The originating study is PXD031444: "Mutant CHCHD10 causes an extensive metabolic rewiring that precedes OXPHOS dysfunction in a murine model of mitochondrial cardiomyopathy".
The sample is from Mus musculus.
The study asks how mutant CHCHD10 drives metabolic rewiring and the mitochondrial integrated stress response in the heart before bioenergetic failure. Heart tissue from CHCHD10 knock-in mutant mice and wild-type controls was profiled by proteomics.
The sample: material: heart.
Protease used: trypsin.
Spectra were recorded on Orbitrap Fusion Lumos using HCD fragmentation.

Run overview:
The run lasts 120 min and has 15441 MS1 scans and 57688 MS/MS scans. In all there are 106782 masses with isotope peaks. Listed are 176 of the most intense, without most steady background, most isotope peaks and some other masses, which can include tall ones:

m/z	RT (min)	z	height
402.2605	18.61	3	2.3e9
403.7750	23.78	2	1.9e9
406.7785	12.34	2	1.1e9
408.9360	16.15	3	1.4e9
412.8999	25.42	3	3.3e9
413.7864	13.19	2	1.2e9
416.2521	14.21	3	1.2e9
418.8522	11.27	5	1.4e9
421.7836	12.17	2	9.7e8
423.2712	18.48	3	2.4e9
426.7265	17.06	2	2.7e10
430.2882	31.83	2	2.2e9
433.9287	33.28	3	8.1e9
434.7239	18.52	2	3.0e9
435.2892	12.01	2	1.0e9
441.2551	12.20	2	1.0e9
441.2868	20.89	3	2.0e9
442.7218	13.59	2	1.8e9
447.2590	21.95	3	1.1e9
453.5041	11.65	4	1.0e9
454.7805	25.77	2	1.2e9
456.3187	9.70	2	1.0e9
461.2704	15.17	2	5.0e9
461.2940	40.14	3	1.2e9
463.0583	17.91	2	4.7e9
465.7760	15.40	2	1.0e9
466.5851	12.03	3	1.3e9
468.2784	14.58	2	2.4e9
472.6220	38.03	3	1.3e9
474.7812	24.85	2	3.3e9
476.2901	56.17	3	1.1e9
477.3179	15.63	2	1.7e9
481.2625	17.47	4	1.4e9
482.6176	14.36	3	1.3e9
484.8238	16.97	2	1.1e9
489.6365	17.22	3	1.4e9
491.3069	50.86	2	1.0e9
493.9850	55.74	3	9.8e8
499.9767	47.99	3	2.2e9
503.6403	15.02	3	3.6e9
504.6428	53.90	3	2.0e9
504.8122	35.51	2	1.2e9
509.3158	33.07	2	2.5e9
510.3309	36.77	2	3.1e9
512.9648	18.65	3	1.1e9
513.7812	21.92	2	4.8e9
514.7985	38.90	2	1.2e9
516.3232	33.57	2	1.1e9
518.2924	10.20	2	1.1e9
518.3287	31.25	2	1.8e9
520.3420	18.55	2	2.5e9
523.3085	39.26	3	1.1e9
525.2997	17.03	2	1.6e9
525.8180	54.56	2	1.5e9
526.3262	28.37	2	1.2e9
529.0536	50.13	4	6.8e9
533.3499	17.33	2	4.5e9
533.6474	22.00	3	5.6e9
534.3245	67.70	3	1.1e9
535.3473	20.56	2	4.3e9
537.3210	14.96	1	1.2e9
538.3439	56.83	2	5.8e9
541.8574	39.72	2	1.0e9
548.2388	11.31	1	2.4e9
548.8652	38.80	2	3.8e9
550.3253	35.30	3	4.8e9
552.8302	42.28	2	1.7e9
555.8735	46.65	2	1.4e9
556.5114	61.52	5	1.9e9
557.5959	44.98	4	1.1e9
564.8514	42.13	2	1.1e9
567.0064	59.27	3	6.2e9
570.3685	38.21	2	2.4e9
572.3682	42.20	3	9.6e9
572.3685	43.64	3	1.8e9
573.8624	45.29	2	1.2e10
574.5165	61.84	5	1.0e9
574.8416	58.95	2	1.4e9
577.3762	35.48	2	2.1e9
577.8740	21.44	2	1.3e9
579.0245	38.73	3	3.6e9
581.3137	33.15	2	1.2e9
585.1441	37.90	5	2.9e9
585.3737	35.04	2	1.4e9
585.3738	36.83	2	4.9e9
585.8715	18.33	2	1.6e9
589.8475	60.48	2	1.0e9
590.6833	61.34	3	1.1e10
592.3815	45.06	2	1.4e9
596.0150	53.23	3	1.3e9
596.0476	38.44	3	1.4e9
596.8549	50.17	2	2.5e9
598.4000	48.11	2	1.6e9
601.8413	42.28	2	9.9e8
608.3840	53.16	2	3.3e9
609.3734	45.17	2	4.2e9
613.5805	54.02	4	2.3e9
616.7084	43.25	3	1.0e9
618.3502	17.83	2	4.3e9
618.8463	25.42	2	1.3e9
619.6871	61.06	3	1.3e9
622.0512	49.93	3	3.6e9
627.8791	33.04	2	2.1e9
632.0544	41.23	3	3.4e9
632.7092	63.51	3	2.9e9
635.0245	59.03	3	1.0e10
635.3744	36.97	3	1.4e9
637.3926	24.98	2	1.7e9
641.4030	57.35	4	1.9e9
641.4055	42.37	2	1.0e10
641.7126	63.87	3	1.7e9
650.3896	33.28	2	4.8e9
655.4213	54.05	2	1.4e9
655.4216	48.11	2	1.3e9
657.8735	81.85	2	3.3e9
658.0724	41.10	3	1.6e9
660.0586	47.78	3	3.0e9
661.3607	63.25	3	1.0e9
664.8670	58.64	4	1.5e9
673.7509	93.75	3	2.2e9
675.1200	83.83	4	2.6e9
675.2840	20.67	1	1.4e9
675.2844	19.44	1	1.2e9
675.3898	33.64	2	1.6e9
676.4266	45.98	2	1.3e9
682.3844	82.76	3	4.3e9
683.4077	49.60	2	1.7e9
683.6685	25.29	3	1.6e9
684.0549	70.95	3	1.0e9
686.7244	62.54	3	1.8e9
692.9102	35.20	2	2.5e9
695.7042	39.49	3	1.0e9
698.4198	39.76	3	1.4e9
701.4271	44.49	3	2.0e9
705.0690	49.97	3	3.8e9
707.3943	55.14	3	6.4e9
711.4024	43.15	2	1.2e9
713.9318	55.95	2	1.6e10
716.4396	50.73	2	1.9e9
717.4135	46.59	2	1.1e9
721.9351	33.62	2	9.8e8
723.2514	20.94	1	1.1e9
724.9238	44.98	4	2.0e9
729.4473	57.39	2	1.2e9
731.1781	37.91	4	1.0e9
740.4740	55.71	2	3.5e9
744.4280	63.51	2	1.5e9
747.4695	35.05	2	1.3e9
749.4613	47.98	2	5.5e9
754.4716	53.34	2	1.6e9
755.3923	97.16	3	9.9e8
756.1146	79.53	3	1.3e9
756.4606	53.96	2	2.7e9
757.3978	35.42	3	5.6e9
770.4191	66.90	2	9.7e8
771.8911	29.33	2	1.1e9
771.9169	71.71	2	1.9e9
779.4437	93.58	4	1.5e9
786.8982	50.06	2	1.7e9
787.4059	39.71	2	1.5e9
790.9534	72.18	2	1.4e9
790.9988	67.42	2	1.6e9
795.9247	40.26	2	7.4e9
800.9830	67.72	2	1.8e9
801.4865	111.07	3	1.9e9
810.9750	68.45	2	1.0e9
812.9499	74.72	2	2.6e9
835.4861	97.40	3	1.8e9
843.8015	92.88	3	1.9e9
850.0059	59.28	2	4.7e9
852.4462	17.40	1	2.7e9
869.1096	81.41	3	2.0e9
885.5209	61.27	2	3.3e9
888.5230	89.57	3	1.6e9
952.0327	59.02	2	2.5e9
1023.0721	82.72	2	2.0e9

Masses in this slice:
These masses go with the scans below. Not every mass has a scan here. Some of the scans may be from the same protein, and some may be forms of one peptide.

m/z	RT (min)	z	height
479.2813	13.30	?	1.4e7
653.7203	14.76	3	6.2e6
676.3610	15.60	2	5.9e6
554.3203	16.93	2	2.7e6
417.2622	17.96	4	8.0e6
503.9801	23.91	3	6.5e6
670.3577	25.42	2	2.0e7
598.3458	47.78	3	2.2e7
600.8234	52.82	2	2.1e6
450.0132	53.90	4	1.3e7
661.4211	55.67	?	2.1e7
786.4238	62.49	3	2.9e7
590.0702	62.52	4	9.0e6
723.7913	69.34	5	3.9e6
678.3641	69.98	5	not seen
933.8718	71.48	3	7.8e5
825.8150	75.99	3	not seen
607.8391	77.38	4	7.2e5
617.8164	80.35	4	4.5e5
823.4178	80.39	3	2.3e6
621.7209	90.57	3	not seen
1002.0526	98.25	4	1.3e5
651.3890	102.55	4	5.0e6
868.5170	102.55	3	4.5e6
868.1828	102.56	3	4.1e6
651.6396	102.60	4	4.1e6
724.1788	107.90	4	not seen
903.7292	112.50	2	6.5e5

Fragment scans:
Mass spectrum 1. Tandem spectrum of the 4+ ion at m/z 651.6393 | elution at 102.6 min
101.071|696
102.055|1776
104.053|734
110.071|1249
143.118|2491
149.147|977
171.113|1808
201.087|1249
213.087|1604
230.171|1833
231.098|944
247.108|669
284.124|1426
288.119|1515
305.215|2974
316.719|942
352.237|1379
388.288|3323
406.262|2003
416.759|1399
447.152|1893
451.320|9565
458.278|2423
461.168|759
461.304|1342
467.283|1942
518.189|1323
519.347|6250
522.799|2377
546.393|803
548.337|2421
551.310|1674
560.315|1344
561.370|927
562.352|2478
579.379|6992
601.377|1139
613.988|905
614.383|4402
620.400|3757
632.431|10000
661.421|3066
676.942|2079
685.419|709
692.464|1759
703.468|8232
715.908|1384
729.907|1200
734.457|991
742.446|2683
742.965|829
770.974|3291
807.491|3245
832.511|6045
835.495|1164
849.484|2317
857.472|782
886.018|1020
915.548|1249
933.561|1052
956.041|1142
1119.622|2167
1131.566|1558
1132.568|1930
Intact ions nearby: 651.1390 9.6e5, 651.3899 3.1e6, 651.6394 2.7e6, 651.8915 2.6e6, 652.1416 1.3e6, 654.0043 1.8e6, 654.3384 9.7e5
Likeliest peptide: (tmtpro)-TILAETEGMLK(tmtpro)DLQK(tmtpro) isolated at M+1
Confidence: firm
Source protein: Ribosome-binding protein 1 (Rrbp1, Q99PL5)
Explained peaks:
451.32  y1 +K(tmtpro)
579.38  y2 +Q
692.46  y3 +L
807.49  y4 +D
620.40  y5++ +K(tmtpro)
676.94  y6++ +L
770.97  y8++ +GM
835.50  y9++ +E
886.02  y10++ +T
406.26  b1 +(tmtpro)-T
519.35  b2 +I
632.43  b3 +L
703.47  b4 +A
832.51  b5 +E
933.56  b6 +T
1119.62  b8 +EG
956.04  b12++
561.37  y2-H2O
562.35  y2-NH3
915.55  b6-H2O
201.09  internal-AE
213.09  internal-ET-H2O
231.10  internal-ET
288.12  internal-TEG
546.39  internal-LK(tmtpro)
548.34  internal-K(tmtpro)D
661.42  internal-LK(tmtpro)D
734.46  internal-GMLK(tmtpro)
101.07  Imm-Q
102.06  Imm-E
104.05  Imm-M
305.22  whole tag

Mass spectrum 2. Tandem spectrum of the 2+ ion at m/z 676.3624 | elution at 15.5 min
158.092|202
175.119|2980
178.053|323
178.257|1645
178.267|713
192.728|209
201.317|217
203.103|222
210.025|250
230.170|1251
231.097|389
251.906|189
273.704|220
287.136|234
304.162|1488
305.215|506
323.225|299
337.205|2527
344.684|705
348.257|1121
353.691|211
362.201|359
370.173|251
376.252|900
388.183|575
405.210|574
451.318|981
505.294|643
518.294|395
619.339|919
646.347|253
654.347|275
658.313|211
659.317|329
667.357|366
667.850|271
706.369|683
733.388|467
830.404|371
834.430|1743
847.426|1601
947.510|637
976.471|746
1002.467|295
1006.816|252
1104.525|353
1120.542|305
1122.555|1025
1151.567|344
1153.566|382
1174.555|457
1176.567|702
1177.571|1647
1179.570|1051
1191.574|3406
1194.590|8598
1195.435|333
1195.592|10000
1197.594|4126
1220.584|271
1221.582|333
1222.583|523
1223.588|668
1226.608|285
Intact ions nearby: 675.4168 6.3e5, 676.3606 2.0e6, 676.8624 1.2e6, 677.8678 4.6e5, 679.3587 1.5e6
Likeliest peptide: (tmtpro)-AENSQLTER
Confidence: firm
Source protein: Ribosome-binding protein 1 (Rrbp1, Q99PL5)
Explained peaks:
175.12  y1 +R
304.16  y2 +E
405.21  y3 +T
518.29  y4 +L
646.35  y5 +Q
733.39  y6 +S
847.43  y7 +N
976.47  y8 +E
376.25  b1 +(tmtpro)-A
505.29  b2 +E
619.34  b3 +N
706.37  b4 +S
834.43  b5 +Q
947.51  b6 +L
158.09  y1-NH3
287.14  y2-NH3
388.18  y3-NH3
830.40  y7-NH3
348.26  a1
667.36  precursor-H2O++
667.85  precursor-NH3++
305.22  whole tag

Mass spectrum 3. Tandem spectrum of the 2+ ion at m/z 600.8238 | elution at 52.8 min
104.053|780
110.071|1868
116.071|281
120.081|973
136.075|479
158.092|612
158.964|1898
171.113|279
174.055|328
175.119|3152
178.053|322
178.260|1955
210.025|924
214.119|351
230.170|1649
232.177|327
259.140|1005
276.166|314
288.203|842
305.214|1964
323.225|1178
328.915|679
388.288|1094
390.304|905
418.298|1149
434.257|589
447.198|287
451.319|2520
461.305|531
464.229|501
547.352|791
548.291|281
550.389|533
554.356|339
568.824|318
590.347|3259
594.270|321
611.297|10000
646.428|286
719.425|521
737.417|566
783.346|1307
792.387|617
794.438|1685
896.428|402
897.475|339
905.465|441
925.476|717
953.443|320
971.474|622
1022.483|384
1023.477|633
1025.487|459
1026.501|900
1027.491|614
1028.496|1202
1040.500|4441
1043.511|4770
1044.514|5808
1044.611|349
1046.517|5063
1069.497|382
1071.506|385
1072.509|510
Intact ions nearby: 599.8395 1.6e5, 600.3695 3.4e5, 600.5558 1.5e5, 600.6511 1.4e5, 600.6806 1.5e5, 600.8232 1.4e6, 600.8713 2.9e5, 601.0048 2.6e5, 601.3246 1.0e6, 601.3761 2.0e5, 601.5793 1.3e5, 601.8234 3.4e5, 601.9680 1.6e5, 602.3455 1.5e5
Likeliest peptide: (tmtpro)-IGDFGMTR
Confidence: firm
Source protein: Insulin receptor (Insr, P15208) (or a close relative)
Explained peaks:
175.12  y1 +R
276.17  y2 +T
464.23  y4 +GM
611.30  y5 +F
783.35  y7 +GD
418.30  b1 +(tmtpro)-I
590.35  b3 +GD
737.42  b4 +F
794.44  b5 +G
925.48  b6 +M
158.09  y1-NH3
259.14  y2-NH3
447.20  y4-NH3
594.27  y5-NH3
390.30  a1
104.05  Imm-M
120.08  Imm-F
305.21  whole tag

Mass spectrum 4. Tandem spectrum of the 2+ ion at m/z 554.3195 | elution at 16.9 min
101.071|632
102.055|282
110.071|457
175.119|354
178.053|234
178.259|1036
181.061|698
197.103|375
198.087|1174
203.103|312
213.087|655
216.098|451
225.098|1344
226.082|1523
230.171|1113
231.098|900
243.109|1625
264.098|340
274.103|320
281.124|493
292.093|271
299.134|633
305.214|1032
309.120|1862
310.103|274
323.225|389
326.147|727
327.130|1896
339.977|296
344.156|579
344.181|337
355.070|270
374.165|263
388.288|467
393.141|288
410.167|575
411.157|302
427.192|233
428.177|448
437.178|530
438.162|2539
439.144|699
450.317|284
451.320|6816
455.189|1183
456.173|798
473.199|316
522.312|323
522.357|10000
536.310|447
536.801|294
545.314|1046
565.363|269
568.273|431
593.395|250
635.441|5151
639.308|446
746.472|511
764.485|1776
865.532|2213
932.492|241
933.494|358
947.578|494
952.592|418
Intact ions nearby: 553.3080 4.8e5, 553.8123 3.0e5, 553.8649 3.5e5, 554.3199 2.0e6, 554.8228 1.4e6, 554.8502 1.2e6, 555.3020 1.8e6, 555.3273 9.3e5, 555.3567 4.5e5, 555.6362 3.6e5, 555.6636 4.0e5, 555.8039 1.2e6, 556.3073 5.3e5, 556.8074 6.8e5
Likeliest peptide: QNTELAK(tmtpro)
Confidence: firm
Source protein: Ribosome-binding protein 1 (Rrbp1, Q99PL5)
Explained peaks:
451.32  y1 +K(tmtpro)
522.36  y2 +A
635.44  y3 +L
764.49  y4 +E
865.53  y5 +T
243.11  b2 +QN
344.16  b3 +T
473.20  b4 +E
746.47  y4-H2O
225.10  b2-H2O
226.08  b2-NH3
326.15  b3-H2O
327.13  b3-NH3
455.19  b4-H2O
456.17  b4-NH3
568.27  b5-H2O
639.31  b6-H2O
101.07  a1
545.31  precursor-H2O++
198.09  internal-NT-H2O
203.10  internal-TE-CO
213.09  internal-TE-H2O
216.10  internal-NT
231.10  internal-TE
344.18  internal-TEL
102.06  Imm-E
305.21  whole tag

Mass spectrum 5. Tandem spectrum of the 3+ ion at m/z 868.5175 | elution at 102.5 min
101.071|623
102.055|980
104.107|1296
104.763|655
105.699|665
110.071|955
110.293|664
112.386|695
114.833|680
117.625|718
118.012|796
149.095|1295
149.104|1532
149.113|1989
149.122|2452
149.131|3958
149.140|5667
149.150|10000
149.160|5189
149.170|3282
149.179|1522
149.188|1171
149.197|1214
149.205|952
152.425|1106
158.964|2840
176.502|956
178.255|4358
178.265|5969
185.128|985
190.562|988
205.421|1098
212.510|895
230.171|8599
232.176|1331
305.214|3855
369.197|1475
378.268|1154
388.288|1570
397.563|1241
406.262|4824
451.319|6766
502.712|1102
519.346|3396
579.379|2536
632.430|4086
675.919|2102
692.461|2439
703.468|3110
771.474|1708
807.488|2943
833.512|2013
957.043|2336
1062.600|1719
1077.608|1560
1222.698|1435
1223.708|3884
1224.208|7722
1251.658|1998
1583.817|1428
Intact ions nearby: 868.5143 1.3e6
Likeliest peptide: (tmtpro)-TILAETEGMLK(tmtpro)DLQK(tmtpro) isolated at M+1
Confidence: firm
Source protein: Ribosome-binding protein 1 (Rrbp1, Q99PL5)
Explained peaks:
451.32  y1 +K(tmtpro)
579.38  y2 +Q
692.46  y3 +L
807.49  y4 +D
406.26  b1 +(tmtpro)-T
519.35  b2 +I
632.43  b3 +L
703.47  b4 +A
1062.60  b7 +ETE
378.27  a1
101.07  Imm-Q
102.06  Imm-E
305.21  whole tag

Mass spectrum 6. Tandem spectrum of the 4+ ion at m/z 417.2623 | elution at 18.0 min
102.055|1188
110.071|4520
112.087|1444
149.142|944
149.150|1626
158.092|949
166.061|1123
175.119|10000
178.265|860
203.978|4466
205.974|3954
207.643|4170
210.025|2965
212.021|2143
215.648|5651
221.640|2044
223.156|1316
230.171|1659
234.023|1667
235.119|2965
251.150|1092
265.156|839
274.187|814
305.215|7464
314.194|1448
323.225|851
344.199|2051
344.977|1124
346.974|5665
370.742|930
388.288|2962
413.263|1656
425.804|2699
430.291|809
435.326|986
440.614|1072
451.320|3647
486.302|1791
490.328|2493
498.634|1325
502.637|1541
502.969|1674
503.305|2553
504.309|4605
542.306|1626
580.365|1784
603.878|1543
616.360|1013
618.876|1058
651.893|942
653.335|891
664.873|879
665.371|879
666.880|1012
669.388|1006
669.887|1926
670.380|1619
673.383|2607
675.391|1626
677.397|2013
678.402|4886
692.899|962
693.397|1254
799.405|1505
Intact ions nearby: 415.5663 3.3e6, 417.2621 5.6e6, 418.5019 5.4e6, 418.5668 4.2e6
Likeliest peptide: (tmtpro)-LK(tmtpro)EQEVRR
Confidence: firm
Source protein: NADH dehydrogenase [ubiquinone] 1 beta subcomplex subunit 5, mitochondrial (Ndufb5, Q9CQH3)
Explained peaks:
175.12  y1 +R
430.29  y3 +VR
215.65  y3++
344.20  y5++ +QE
425.80  b2++ +(tmtpro)-LK(tmtpro)
490.33  b3++ +E
618.88  b5++ +QE
158.09  y1-NH3
314.19  y2-NH3
413.26  y3-NH3
542.31  y4-NH3
799.41  y6-NH3
616.36  y7-NH3++
102.06  Imm-E
112.09  Imm-R-NH3
305.22  whole tag

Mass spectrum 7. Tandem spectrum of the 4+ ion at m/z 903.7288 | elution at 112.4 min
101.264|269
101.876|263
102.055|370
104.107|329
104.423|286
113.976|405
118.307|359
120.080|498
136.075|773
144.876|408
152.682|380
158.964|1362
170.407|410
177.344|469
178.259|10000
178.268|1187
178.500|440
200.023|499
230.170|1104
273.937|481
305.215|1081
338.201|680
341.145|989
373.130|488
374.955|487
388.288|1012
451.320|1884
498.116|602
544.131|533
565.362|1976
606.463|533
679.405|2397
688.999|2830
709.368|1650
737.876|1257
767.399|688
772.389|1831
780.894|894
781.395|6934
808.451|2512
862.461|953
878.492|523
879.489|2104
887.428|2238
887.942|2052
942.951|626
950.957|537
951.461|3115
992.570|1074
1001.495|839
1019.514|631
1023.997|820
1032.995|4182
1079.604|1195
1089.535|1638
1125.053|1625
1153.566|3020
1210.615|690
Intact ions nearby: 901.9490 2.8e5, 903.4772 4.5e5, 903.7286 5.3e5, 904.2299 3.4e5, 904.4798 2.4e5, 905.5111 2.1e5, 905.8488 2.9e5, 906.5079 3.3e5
Likeliest peptide: (tmtpro)-C(cam)DEFEK(tmtpro)GSPDQYLAGLLSLAENNK(tmtpro) isolated at M+1
Confidence: firm
Source protein: Deoxyribonuclease TATDN1 (Tatdn1, Q6P8M1)
Explained peaks:
451.32  y1 +K(tmtpro)
565.36  y2 +N
679.41  y3 +N
808.45  y4 +E
879.49  y5 +A
992.57  y6 +L
1079.60  y7 +S
709.37  b6++
737.88  b7++ +G
781.40  b8++ +S
887.43  b10++ +PD
951.46  b11++ +Q
1033.00  b12++ +Y
1089.54  b13++ +L
1125.05  b14++ +A
1153.57  b15++ +G
862.46  y5-NH3
772.39  b8-H2O++
942.95  b11-NH3++
1024.00  b12-H2O++
341.15  internal-PDQ
102.06  Imm-E
120.08  Imm-F
136.08  Imm-Y
305.22  whole tag

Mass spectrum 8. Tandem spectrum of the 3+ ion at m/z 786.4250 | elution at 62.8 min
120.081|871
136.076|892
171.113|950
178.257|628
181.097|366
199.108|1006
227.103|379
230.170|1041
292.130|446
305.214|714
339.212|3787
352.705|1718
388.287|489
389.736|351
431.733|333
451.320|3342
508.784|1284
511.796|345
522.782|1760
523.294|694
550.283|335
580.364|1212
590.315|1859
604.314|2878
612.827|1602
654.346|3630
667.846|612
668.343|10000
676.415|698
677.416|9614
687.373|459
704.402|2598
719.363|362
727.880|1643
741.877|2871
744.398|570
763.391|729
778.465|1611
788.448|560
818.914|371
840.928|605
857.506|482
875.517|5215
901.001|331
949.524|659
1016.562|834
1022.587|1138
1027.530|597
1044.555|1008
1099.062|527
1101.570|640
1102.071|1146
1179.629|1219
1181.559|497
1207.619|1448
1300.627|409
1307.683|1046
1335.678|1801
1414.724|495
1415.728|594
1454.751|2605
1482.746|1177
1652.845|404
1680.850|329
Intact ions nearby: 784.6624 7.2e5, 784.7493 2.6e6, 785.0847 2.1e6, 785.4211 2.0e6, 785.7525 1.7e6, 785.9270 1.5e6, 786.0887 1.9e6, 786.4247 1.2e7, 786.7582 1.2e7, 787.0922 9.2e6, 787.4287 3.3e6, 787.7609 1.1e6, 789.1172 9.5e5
Likeliest peptide: (tmtpro)-ARGDGPWYQFPTPEK(tmtpro)
Confidence: firm
Source protein: NADH dehydrogenase [ubiquinone] 1 beta subcomplex subunit 5, mitochondrial (Ndufb5, Q9CQH3)
Explained peaks:
451.32  y1 +K(tmtpro)
580.36  y2 +E
677.42  y3 +P
339.21  y3++
778.47  y4 +T
389.74  y4++
875.52  y5 +P
1022.59  y6 +F
511.80  y6++
704.40  b4
352.71  b4++
1044.56  b7 +GPW
522.78  b7++
1207.62  b8 +Y
604.31  b8++
1335.68  b9 +Q
668.34  b9++
1482.75  b10 +F
741.88  b10++
1680.85  b12 +PT
840.93  b12++
857.51  y5-H2O
818.91  y11-NH3++
687.37  b4-NH3
744.40  b5-NH3
1027.53  b7-NH3
1016.56  a7
1179.63  a8
1307.68  a9
1454.75  a10
1652.85  a12
171.11  internal-PT-CO
181.10  internal-PT-H2O
199.11  internal-PT
227.10  internal-PE
292.13  internal-YQ
120.08  Imm-F
136.08  Imm-Y
305.21  whole tag

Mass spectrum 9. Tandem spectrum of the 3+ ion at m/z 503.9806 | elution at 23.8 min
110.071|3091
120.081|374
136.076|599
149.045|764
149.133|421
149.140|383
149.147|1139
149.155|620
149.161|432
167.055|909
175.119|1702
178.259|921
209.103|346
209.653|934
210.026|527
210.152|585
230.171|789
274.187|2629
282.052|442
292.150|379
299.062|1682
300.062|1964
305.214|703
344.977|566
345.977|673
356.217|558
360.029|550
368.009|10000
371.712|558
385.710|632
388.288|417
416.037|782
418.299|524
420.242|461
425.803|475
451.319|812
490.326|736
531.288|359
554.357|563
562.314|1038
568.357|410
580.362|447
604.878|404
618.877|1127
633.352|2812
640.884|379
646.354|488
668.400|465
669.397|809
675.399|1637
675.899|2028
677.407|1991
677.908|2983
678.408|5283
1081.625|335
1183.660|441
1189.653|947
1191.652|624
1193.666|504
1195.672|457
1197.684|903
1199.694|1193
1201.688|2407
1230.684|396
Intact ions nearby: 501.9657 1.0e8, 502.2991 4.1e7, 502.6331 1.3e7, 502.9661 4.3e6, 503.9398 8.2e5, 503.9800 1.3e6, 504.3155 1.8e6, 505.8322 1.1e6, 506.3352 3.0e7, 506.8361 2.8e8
Against scan 6, the neutral mass is about 156.10 Da lighter. Recurring here: that scan's b2++, b3++, b5++ and y1. Shifted by that mass: that scan's y3 to 274.19 (y2 here).
Likeliest peptide: (tmtpro)-LK(tmtpro)EQEVR
Confidence: good
Source protein: NADH dehydrogenase [ubiquinone] 1 beta subcomplex subunit 5, mitochondrial (Ndufb5, Q9CQH3)
Explained peaks:
175.12  y1 +R
274.19  y2 +V
531.29  y4 +QE
418.30  b1 +(tmtpro)-L
425.80  b2++ +K(tmtpro)
490.33  b3++ +E
554.36  b4++ +Q
618.88  b5++ +E
305.21  whole tag

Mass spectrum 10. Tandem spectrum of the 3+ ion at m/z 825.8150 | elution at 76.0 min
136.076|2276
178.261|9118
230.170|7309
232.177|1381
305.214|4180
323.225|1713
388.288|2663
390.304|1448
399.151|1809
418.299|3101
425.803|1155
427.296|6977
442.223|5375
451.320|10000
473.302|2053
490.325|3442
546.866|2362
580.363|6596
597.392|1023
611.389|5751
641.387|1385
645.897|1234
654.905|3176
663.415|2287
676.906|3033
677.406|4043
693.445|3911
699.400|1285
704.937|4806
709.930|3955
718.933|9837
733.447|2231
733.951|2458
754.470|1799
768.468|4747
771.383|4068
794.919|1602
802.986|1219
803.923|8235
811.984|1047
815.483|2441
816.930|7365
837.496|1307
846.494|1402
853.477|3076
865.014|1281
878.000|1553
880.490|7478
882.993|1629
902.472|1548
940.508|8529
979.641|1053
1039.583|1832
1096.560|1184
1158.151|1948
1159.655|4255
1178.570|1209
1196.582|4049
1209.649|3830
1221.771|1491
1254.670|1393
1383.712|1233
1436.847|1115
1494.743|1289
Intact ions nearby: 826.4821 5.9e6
Likeliest peptide: (tmtpro)-LK(tmtpro)ELESQVSC(cam)LEK(tmtpro)
Confidence: firm
Source protein: Ribosome-binding protein 1 (Rrbp1, Q99PL5)
Explained peaks:
451.32  y1 +K(tmtpro)
580.36  y2 +E
693.45  y3 +L
853.48  y4 +C(cam)
940.51  y5 +S
1039.58  y6 +V
1254.67  y8 +SQ
1383.71  y9 +E
418.30  b1 +(tmtpro)-L
425.80  b2++ +K(tmtpro)
979.64  b3 +E
490.33  b3++
546.87  b4++ +L
1221.77  b5 +E
611.39  b5++
654.91  b6++ +S
718.93  b7++ +Q
768.47  b8++ +V
811.98  b9++ +S
645.90  b6-H2O++
709.93  b7-H2O++
802.99  b9-H2O++
882.99  b10-H2O++
390.30  a1
305.21  whole tag

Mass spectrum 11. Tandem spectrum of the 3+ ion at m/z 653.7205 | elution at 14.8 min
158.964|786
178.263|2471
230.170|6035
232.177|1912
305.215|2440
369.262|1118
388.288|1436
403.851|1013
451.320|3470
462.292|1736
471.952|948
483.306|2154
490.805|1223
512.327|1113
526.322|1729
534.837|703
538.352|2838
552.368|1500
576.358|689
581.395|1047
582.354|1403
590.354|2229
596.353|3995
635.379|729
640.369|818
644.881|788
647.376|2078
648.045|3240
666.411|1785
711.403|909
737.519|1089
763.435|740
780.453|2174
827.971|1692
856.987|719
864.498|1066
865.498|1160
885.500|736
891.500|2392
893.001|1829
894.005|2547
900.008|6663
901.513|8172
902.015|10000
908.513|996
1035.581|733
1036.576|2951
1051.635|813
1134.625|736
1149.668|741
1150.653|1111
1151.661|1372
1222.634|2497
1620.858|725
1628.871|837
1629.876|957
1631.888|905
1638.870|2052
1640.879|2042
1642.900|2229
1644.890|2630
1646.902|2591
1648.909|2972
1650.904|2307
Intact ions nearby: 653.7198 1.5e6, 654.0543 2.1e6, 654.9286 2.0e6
Likeliest peptide: (tmtpro)-K(tmtpro)GEGAQNQSK(tmtpro)
Confidence: firm
Source protein: Ribosome-binding protein 1 (Rrbp1, Q99PL5)
Explained peaks:
451.32  y1 +K(tmtpro)
538.35  y2 +S
666.41  y3 +Q
780.45  y4 +N
908.51  y5 +Q
1036.58  y7 +GA
1222.63  y9 +GE
737.52  b1 +(tmtpro)-K(tmtpro)
369.26  b1++
462.29  b3++ +GE
490.81  b4++ +G
1051.64  b5 +A
526.32  b5++
590.35  b6++ +Q
647.38  b7++ +N
711.40  b8++ +Q
763.44  y4-NH3
648.05  precursor-NH3+++
305.22  whole tag

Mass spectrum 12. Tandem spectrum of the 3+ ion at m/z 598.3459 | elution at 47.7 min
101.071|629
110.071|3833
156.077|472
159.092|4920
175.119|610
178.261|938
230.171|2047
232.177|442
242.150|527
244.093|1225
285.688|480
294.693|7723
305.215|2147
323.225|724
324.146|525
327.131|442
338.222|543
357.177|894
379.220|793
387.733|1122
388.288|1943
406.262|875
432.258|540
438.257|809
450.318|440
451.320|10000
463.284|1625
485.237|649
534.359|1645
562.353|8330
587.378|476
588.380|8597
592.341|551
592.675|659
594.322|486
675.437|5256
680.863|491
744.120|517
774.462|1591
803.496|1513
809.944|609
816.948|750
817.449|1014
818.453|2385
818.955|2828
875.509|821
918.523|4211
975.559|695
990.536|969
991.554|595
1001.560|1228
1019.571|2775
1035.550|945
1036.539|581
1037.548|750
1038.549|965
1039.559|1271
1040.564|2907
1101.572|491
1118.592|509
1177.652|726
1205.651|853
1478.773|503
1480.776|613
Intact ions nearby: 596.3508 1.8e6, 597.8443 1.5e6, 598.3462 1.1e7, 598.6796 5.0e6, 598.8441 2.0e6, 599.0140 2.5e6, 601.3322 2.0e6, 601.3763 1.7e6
Likeliest peptide: (tmtpro)-TGVIQDTWHK(tmtpro)
Confidence: firm
Source protein: Ribosome-binding protein 1 (Rrbp1, Q99PL5)
Explained peaks:
451.32  y1 +K(tmtpro)
588.38  y2 +H
294.69  y2++
774.46  y3 +W
387.73  y3++
875.51  y4 +T
438.26  y4++
990.54  y5 +D
1118.59  y6 +Q
406.26  b1 +(tmtpro)-T
463.28  b2 +G
562.35  b3 +V
675.44  b4 +I
803.50  b5 +Q
918.52  b6 +D
1019.57  b7 +T
1205.65  b8 +W
379.22  y3-NH3++
1101.57  y6-NH3
1001.56  b7-H2O
534.36  a3
1177.65  a8
592.34  precursor-H2O+++
592.68  precursor-NH3+++
242.15  internal-IQ
244.09  internal-QD
324.15  internal-WH
357.18  internal-IQD
101.07  Imm-Q
110.07  Imm-H
159.09  Imm-W
305.22  whole tag

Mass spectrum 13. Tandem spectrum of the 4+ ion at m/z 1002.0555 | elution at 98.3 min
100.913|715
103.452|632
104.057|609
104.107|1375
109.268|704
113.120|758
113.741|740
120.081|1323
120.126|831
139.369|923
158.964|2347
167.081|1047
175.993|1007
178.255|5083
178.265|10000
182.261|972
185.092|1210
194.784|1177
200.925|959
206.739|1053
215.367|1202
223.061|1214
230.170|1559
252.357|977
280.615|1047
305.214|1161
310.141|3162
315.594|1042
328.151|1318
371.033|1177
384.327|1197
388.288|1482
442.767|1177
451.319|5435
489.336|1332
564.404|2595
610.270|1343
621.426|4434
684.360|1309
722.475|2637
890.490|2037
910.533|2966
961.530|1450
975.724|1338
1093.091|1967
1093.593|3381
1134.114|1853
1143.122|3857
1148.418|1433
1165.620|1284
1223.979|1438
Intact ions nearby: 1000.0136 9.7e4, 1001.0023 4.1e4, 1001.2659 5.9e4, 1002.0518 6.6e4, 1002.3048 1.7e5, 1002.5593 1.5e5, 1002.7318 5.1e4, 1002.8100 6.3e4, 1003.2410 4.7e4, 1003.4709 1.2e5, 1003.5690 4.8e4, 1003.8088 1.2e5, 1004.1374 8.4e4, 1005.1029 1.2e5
Likeliest peptide: (tmtpro)-AITDGQAGFGNDTLSK(tmtpro)VPGISSIEQGMTGLK(tmtpro)
Confidence: good
Source protein: YTH domain-containing family protein 3 (Ythdf3, Q8BYK6)
Explained peaks:
451.32  y1 +K(tmtpro)
564.40  y2 +L
621.43  y3 +G
722.48  y4 +T
910.53  y6 +GM
489.34  b2 +(tmtpro)-AI
890.49  b6
961.53  b7 +A
1165.62  b9 +GF
1093.09  b16++
1134.11  b17-NH3++
120.08  Imm-F
305.21  whole tag
1093.59  b16++ isotope

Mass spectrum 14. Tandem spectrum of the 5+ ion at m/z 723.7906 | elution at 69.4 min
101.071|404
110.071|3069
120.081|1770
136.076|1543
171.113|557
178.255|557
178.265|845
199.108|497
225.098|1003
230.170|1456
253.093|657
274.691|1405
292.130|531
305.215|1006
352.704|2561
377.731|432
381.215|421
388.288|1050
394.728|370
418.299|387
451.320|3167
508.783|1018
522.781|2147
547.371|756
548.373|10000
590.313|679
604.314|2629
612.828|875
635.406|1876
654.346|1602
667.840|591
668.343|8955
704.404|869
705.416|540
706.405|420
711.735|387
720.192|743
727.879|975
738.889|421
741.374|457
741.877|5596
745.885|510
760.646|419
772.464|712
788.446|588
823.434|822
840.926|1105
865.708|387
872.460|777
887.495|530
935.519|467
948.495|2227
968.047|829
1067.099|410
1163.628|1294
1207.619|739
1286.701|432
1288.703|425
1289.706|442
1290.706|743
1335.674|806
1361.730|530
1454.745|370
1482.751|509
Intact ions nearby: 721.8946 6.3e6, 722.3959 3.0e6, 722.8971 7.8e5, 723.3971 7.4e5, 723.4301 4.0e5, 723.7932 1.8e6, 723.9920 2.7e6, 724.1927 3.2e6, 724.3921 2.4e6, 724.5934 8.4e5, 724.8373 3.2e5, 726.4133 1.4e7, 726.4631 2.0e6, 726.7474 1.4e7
Compared with scan 8, the neutral mass is about 1257.66 Da heavier. Recurring here: scan 8's b8, b8++, b9, b9++, b10, b10++, b12++ and y1. Shifted by that mass, divided by the ion's charge: scan 8's y3++ to 968.05 (y11++ here).
Likeliest peptide: (tmtpro)-ARGDGPWYQFPTPEK(tmtpro)EFIDHSPK(tmtpro)
Confidence: firm
Source protein: NADH dehydrogenase [ubiquinone] 1 beta subcomplex subunit 5, mitochondrial (Ndufb5, Q9CQH3)
Explained peaks:
451.32  y1 +K(tmtpro)
548.37  y2 +P
274.69  y2++
635.41  y3 +S
772.46  y4 +H
887.50  y5 +D
968.05  y11++
1067.10  y13++ +PT
711.74  y13+++
704.40  b4
352.70  b4++
381.22  b5++ +G
522.78  b7++ +PW
1207.62  b8 +Y
604.31  b8++
1335.67  b9 +Q
668.34  b9++
1482.75  b10 +F
741.88  b10++
840.93  b12++ +PT
823.43  b16+++
872.46  b17+++ +F
948.50  b19+++ +ID
377.73  y4-H2O++
1454.75  a10
720.19  precursor-H2O^5
171.11  internal-PT-CO
199.11  internal-PT
225.10  internal-HS
253.09  internal-DH
292.13  internal-YQ
788.45  internal-PEK(tmtpro)E
935.52  internal-PEK(tmtpro)EF
101.07  Imm-Q
110.07  Imm-H
120.08  Imm-F
136.08  Imm-Y
305.22  whole tag

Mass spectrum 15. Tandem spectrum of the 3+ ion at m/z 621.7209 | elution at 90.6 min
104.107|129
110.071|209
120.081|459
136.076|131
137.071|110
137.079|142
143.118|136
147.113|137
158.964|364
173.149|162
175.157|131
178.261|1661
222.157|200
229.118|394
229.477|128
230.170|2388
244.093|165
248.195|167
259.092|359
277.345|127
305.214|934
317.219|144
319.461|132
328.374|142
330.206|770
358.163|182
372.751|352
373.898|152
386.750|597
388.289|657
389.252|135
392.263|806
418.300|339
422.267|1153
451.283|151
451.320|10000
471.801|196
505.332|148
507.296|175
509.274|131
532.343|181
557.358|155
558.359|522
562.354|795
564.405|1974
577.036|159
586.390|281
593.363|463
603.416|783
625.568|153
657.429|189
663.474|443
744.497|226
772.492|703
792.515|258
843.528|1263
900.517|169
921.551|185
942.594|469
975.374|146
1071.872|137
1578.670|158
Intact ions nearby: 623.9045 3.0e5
Likeliest peptide: (tmtpro)-LSGPLAVEEVLK(tmtpro)
Confidence: firm
Source protein: [F-actin]-monooxygenase MICAL3 (Mical3, Q8CJ19)
Explained peaks:
451.32  y1 +K(tmtpro)
564.41  y2 +L
663.47  y3 +V
792.52  y4 +E
921.55  y5 +E
418.30  b1 +(tmtpro)-L
505.33  b2 +S
562.35  b3 +G
772.49  b5 +PL
843.53  b6 +A
942.59  b7 +V
744.50  a5
229.12  internal-VE
259.09  internal-EE
358.16  internal-VEE
305.21  whole tag

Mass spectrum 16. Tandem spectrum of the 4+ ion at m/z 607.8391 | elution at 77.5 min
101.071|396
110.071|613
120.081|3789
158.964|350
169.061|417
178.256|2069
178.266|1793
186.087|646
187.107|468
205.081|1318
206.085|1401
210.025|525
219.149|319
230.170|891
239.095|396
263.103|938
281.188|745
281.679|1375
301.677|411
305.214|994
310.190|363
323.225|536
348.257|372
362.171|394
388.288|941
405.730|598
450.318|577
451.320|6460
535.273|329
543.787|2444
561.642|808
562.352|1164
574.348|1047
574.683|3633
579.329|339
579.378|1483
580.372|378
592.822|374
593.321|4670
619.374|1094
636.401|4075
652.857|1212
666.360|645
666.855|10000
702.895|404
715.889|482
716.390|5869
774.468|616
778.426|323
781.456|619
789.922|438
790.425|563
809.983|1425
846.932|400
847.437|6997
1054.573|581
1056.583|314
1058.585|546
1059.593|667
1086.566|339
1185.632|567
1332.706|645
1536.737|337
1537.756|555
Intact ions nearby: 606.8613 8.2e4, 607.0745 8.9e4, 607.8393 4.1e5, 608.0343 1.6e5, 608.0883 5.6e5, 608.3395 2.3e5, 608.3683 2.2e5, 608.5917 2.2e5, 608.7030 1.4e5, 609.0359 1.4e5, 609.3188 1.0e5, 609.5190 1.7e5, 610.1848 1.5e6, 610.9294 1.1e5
Likeliest peptide: (tmtpro)-HRPDFEVFVFDVGQK(tmtpro)
Confidence: firm
Source protein: Di-N-acetylchitobiase (Ctbs, Q8R242)
Explained peaks:
451.32  y1 +K(tmtpro)
579.38  y2 +Q
636.40  y3 +G
405.73  b4++
1086.57  b6 +FE
543.79  b6++
1185.63  b7 +V
593.32  b7++
1332.71  b8 +F
666.86  b8++
716.39  b9++ +V
789.92  b10++ +F
847.44  b11++ +D
562.35  y2-NH3
281.68  y2-NH3++
619.37  y3-NH3
310.19  y3-NH3++
535.27  b6-NH3++
186.09  internal-GQ
263.10  internal-DF
362.17  internal-VFD
101.07  Imm-Q
110.07  Imm-H
120.08  Imm-F
305.21  whole tag
790.43  b10++ isotope

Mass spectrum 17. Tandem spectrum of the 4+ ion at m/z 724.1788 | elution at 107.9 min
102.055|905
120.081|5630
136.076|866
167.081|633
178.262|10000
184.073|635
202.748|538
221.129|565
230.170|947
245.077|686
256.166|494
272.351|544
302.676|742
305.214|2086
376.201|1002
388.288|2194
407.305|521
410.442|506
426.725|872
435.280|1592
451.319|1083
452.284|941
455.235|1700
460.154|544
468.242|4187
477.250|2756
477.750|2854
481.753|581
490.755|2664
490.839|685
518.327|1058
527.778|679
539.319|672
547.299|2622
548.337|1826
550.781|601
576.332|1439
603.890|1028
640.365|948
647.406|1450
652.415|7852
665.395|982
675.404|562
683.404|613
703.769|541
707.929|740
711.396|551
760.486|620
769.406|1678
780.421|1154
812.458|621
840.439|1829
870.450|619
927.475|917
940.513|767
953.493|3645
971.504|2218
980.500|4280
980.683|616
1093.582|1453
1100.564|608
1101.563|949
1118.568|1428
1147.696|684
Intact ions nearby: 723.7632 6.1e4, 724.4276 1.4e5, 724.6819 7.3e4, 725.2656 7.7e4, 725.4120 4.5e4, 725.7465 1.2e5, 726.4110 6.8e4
Likeliest peptide: (tmtpro)-NVFDEAILAALEPPEPK(tmtpro)K(tmtpro)
Confidence: firm
Source protein: Cell division control protein 42 homolog (Cdc42, P60766)
Explained peaks:
451.32  y1 +K(tmtpro)
980.68  y3 +PK(tmtpro)
490.84  y3++
603.89  y5++ +PE
652.42  y6++ +P
435.28  y6+++
518.33  b2 +(tmtpro)-NV
665.40  b3 +F
780.42  b4 +D
980.50  b6 +EA
1093.58  b7 +I
707.93  y7-H2O++
256.17  internal-LAA
102.06  Imm-E
120.08  Imm-F
305.21  whole tag

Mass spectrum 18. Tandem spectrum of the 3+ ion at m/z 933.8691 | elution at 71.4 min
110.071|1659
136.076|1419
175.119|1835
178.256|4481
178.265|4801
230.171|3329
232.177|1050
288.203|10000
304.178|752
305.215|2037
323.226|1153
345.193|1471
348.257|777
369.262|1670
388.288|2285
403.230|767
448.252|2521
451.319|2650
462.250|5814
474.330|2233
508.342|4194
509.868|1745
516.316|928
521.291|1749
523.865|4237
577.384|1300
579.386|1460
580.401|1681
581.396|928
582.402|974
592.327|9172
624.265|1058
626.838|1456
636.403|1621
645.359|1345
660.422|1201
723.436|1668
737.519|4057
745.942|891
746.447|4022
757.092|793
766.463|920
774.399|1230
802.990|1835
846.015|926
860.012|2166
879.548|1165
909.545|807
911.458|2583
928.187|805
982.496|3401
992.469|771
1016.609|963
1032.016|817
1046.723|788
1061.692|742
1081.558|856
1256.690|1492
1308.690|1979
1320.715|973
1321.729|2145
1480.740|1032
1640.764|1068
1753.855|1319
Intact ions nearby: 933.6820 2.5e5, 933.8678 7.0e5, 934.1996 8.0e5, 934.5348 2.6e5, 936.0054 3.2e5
Likeliest peptide: (tmtpro)-K(tmtpro)PLVLC(cam)GDLNVAHEEIDLR
Confidence: good
Source protein: DNA repair nuclease/redox regulator APEX1 (Apex1, P28352)
Explained peaks:
175.12  y1 +R
288.20  y2 +L
403.23  y3 +D
516.32  y4 +I
645.36  y5 +E
774.40  y6 +E
911.46  y7 +H
982.50  y8 +A
1081.56  y9 +V
1308.69  y11 +LN
1480.74  y13 +GD
1640.76  y14 +C(cam)
1753.86  y15 +L
737.52  b1 +(tmtpro)-K(tmtpro)
369.26  b1++
474.33  b3++ +PL
1046.72  b4 +V
523.87  b4++
580.40  b5++ +L
660.42  b6++ +C(cam)
746.45  b8++ +GD
802.99  b9++ +L
860.01  b10++ +N
909.55  b11++ +V
1256.69  b17++
928.19  precursor-NH3+++
110.07  Imm-H
305.22  whole tag

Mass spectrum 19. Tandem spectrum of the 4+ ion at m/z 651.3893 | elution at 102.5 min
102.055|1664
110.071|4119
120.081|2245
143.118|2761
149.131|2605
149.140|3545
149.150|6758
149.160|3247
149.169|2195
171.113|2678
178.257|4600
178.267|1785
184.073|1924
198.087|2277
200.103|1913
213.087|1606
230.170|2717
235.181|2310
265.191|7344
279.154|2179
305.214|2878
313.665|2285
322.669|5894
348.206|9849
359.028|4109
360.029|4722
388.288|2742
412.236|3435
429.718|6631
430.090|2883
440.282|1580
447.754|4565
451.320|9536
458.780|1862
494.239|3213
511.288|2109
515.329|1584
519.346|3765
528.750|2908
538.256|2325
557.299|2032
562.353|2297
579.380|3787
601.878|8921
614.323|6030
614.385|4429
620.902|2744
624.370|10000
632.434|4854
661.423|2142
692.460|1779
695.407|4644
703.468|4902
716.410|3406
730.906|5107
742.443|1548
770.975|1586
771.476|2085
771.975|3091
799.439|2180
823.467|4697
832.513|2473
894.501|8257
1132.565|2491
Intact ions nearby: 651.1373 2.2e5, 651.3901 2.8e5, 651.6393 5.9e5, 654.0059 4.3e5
Likeliest peptide: (tmtpro)-TILAETEGMLK(tmtpro)DLQK(tmtpro)
Confidence: firm
Source protein: Ribosome-binding protein 1 (Rrbp1, Q99PL5)
Explained peaks:
451.32  y1 +K(tmtpro)
579.38  y2 +Q
692.46  y3 +L
770.98  y8++
695.41  y13+++
519.35  b2 +(tmtpro)-TI
632.43  b3 +L
703.47  b4 +A
832.51  b5 +E
562.35  y2-NH3
102.06  Imm-E
305.21  whole tag
771.48  y8++ isotope
771.98  y8++ 2nd isotope

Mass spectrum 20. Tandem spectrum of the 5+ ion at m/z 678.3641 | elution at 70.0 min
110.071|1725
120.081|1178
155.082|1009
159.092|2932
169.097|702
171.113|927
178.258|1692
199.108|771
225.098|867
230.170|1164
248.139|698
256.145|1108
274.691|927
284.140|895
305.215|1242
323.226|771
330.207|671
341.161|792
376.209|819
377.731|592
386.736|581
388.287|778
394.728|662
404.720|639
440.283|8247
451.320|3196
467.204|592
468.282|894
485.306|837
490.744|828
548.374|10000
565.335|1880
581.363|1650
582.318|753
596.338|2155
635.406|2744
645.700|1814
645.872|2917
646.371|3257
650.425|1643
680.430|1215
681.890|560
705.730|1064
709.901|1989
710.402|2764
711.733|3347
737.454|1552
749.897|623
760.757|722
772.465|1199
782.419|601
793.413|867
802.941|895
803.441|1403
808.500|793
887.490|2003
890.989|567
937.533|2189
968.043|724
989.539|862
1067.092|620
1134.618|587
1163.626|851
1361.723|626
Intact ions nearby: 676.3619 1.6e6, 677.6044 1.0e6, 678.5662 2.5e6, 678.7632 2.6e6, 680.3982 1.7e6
Relative to scan 14, this peptide measures about 227.13 Da lighter. Recurring here: scan 14's y2, y2++, y3, y4, y5, y11++, y13++ and y13+++.
Likeliest peptide: (tmtpro)-GDGPWYQFPTPEK(tmtpro)EFIDHSPK(tmtpro)
Confidence: good
Source protein: NADH dehydrogenase [ubiquinone] 1 beta subcomplex subunit 5, mitochondrial (Ndufb5, Q9CQH3)
Explained peaks:
451.32  y1 +K(tmtpro)
548.37  y2 +P
274.69  y2++
635.41  y3 +S
772.47  y4 +H
386.74  y4++
887.49  y5 +D
968.04  y11++
645.70  y11+++
1067.09  y13++ +PT
711.73  y13+++
760.76  y14+++ +F
803.44  y15+++ +Q
377.73  y4-H2O++
341.16  internal-GPW
110.07  Imm-H
120.08  Imm-F
159.09  Imm-W
305.22  whole tag

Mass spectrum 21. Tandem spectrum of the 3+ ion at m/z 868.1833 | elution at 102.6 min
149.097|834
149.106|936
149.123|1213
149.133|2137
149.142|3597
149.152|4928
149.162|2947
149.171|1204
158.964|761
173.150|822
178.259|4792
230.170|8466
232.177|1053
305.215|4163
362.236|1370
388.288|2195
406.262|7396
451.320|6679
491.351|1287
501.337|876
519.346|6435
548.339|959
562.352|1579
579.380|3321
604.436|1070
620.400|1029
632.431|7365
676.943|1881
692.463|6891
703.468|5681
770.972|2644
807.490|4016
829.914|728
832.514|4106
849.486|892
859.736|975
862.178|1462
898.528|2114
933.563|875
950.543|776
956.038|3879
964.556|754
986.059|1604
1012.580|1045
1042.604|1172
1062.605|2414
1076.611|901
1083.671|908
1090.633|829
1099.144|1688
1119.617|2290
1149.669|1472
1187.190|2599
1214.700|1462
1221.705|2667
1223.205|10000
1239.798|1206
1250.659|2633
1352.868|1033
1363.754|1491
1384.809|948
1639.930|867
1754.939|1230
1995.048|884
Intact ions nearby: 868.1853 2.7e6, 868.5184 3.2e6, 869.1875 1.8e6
Same neutral mass as scan 19, in a different charge state and at about the same time. Recurring here: that scan's b2, b3, b4, b5, y1, y2, y3 and y8++.
Likeliest peptide: (tmtpro)-TILAETEGMLK(tmtpro)DLQK(tmtpro)
Confidence: firm
Source protein: Ribosome-binding protein 1 (Rrbp1, Q99PL5)
Explained peaks:
451.32  y1 +K(tmtpro)
579.38  y2 +Q
692.46  y3 +L
807.49  y4 +D
1239.80  y5 +K(tmtpro)
620.40  y5++
1352.87  y6 +L
676.94  y6++
770.97  y8++ +GM
950.54  y11++ +ETE
986.06  y12++ +A
1042.60  y13++ +L
1099.14  y14++ +I
406.26  b1 +(tmtpro)-T
519.35  b2 +I
632.43  b3 +L
703.47  b4 +A
832.51  b5 +E
933.56  b6 +T
1062.61  b7 +E
1119.62  b8 +G
1250.66  b9 +M
1363.75  b10 +L
898.53  b11++ +K(tmtpro)
956.04  b12++ +D
1012.58  b13++ +L
1076.61  b14++ +Q
562.35  y2-NH3
1090.63  y14-NH3++
501.34  b2-H2O
491.35  a2
604.44  a3
862.18  precursor-H2O+++
548.34  internal-K(tmtpro)D
305.22  whole tag

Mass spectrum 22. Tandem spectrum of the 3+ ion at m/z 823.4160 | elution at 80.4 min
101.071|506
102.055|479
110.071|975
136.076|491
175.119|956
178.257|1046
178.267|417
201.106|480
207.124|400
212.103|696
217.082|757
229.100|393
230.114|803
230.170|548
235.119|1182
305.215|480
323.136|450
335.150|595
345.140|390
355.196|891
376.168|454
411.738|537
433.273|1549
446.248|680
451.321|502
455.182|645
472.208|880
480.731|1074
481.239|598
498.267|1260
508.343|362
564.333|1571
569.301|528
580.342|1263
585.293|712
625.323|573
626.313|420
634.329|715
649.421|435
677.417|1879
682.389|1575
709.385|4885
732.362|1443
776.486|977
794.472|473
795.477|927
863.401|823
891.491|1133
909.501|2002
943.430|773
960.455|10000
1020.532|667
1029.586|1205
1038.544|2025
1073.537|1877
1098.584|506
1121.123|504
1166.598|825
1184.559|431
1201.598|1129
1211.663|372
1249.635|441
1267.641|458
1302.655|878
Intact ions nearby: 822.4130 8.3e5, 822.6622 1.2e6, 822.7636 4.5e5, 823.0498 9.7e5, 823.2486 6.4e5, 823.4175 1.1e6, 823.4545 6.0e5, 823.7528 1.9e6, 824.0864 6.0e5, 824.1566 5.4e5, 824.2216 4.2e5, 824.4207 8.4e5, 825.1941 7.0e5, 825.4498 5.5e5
Likeliest peptide: (tmtpro)-QFELSEQTQLPMFLHC(cam)R
Confidence: firm
Source protein: Deoxyribonuclease TATDN1 (Tatdn1, Q6P8M1)
Explained peaks:
175.12  y1 +R
335.15  y2 +C(cam)
472.21  y3 +H
585.29  y4 +L
732.36  y5 +F
863.40  y6 +M
960.46  y7 +P
480.73  y7++
1073.54  y8 +L
1201.60  y9 +Q
1302.66  y10 +T
433.27  b1 +(tmtpro)-Q
580.34  b2 +F
709.39  b3 +E
909.50  b5 +LS
1038.54  b6 +E
1166.60  b7 +Q
1267.64  b8 +T
455.18  y3-NH3
943.43  y7-NH3
891.49  b5-H2O
1020.53  b6-H2O
1249.64  b8-H2O
201.11  internal-PM-CO
212.10  internal-QT-H2O
217.08  internal-SE
229.10  internal-PM
230.11  internal-QT
345.14  internal-SEQ
376.17  internal-PMF
626.31  internal-PMFLH
101.07  Imm-Q
102.06  Imm-E
110.07  Imm-H
305.22  whole tag

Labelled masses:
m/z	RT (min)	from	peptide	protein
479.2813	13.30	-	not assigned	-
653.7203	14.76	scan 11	(tmtpro)-K(tmtpro)GEGAQNQSK(tmtpro)	Rrbp1
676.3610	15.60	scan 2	(tmtpro)-AENSQLTER	Rrbp1
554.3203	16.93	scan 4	QNTELAK(tmtpro)	Rrbp1
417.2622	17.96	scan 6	(tmtpro)-LK(tmtpro)EQEVRR	Ndufb5
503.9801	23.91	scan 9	(tmtpro)-LK(tmtpro)EQEVR	Ndufb5
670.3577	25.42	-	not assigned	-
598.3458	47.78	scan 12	(tmtpro)-TGVIQDTWHK(tmtpro)	Rrbp1
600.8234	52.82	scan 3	(tmtpro)-IGDFGMTR	Insr (or a close relative)
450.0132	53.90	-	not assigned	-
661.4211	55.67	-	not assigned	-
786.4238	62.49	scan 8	(tmtpro)-ARGDGPWYQFPTPEK(tmtpro)	Ndufb5
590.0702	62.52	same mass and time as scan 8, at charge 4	(tmtpro)-ARGDGPWYQFPTPEK(tmtpro)	Ndufb5
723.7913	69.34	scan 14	(tmtpro)-ARGDGPWYQFPTPEK(tmtpro)EFIDHSPK(tmtpro)	Ndufb5
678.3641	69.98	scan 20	(tmtpro)-GDGPWYQFPTPEK(tmtpro)EFIDHSPK(tmtpro)	Ndufb5
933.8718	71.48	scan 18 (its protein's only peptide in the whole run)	(tmtpro)-K(tmtpro)PLVLC(cam)GDLNVAHEEIDLR	Apex1 (rests on one peptide)
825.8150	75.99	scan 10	(tmtpro)-LK(tmtpro)ELESQVSC(cam)LEK(tmtpro)	Rrbp1
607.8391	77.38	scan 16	(tmtpro)-HRPDFEVFVFDVGQK(tmtpro)	Ctbs
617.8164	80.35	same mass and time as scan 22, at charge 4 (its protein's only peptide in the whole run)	(tmtpro)-QFELSEQTQLPMFLHC(cam)R	Tatdn1 (rests on one peptide)
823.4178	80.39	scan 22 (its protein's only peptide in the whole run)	(tmtpro)-QFELSEQTQLPMFLHC(cam)R	Tatdn1 (rests on one peptide)
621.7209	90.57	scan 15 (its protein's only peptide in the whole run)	(tmtpro)-LSGPLAVEEVLK(tmtpro)	Mical3 (rests on one peptide)
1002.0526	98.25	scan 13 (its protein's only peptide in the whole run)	(tmtpro)-AITDGQAGFGNDTLSK(tmtpro)VPGISSIEQGMTGLK(tmtpro)	Ythdf3 (rests on one peptide)
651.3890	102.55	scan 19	(tmtpro)-TILAETEGMLK(tmtpro)DLQK(tmtpro)	Rrbp1
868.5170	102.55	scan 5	(tmtpro)-TILAETEGMLK(tmtpro)DLQK(tmtpro) isolated at M+1	Rrbp1
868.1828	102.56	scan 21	(tmtpro)-TILAETEGMLK(tmtpro)DLQK(tmtpro)	Rrbp1
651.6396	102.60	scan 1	(tmtpro)-TILAETEGMLK(tmtpro)DLQK(tmtpro) isolated at M+1	Rrbp1
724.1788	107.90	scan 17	(tmtpro)-NVFDEAILAALEPPEPK(tmtpro)K(tmtpro)	Cdc42
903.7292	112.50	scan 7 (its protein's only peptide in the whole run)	(tmtpro)-C(cam)DEFEK(tmtpro)GSPDQYLAGLLSLAENNK(tmtpro) isolated at M+1	Tatdn1 (rests on one peptide)

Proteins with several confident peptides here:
- Scans 1, 2, 4, 5, 10, 11, 12, 19 and 21: 6 peptides of Ribosome-binding protein 1 (Rrbp1, Q99PL5). These scans cover residues 320-329, 881-890, 1023-1029, 1151-1159, 1189-1201 and 1332-1346 of its 1605 residues.
- Scans 6, 8, 9, 14 and 20: 5 peptides of NADH dehydrogenase [ubiquinone] 1 beta subcomplex subunit 5, mitochondrial (Ndufb5, Q9CQH3). These scans cover residues 151-158 and 162-184 of its 189 residues.
- Scans 7 and 22: 2 peptides of Deoxyribonuclease TATDN1 (Tatdn1, Q6P8M1). These scans cover residues 81-104 and 135-151 of its 295 residues.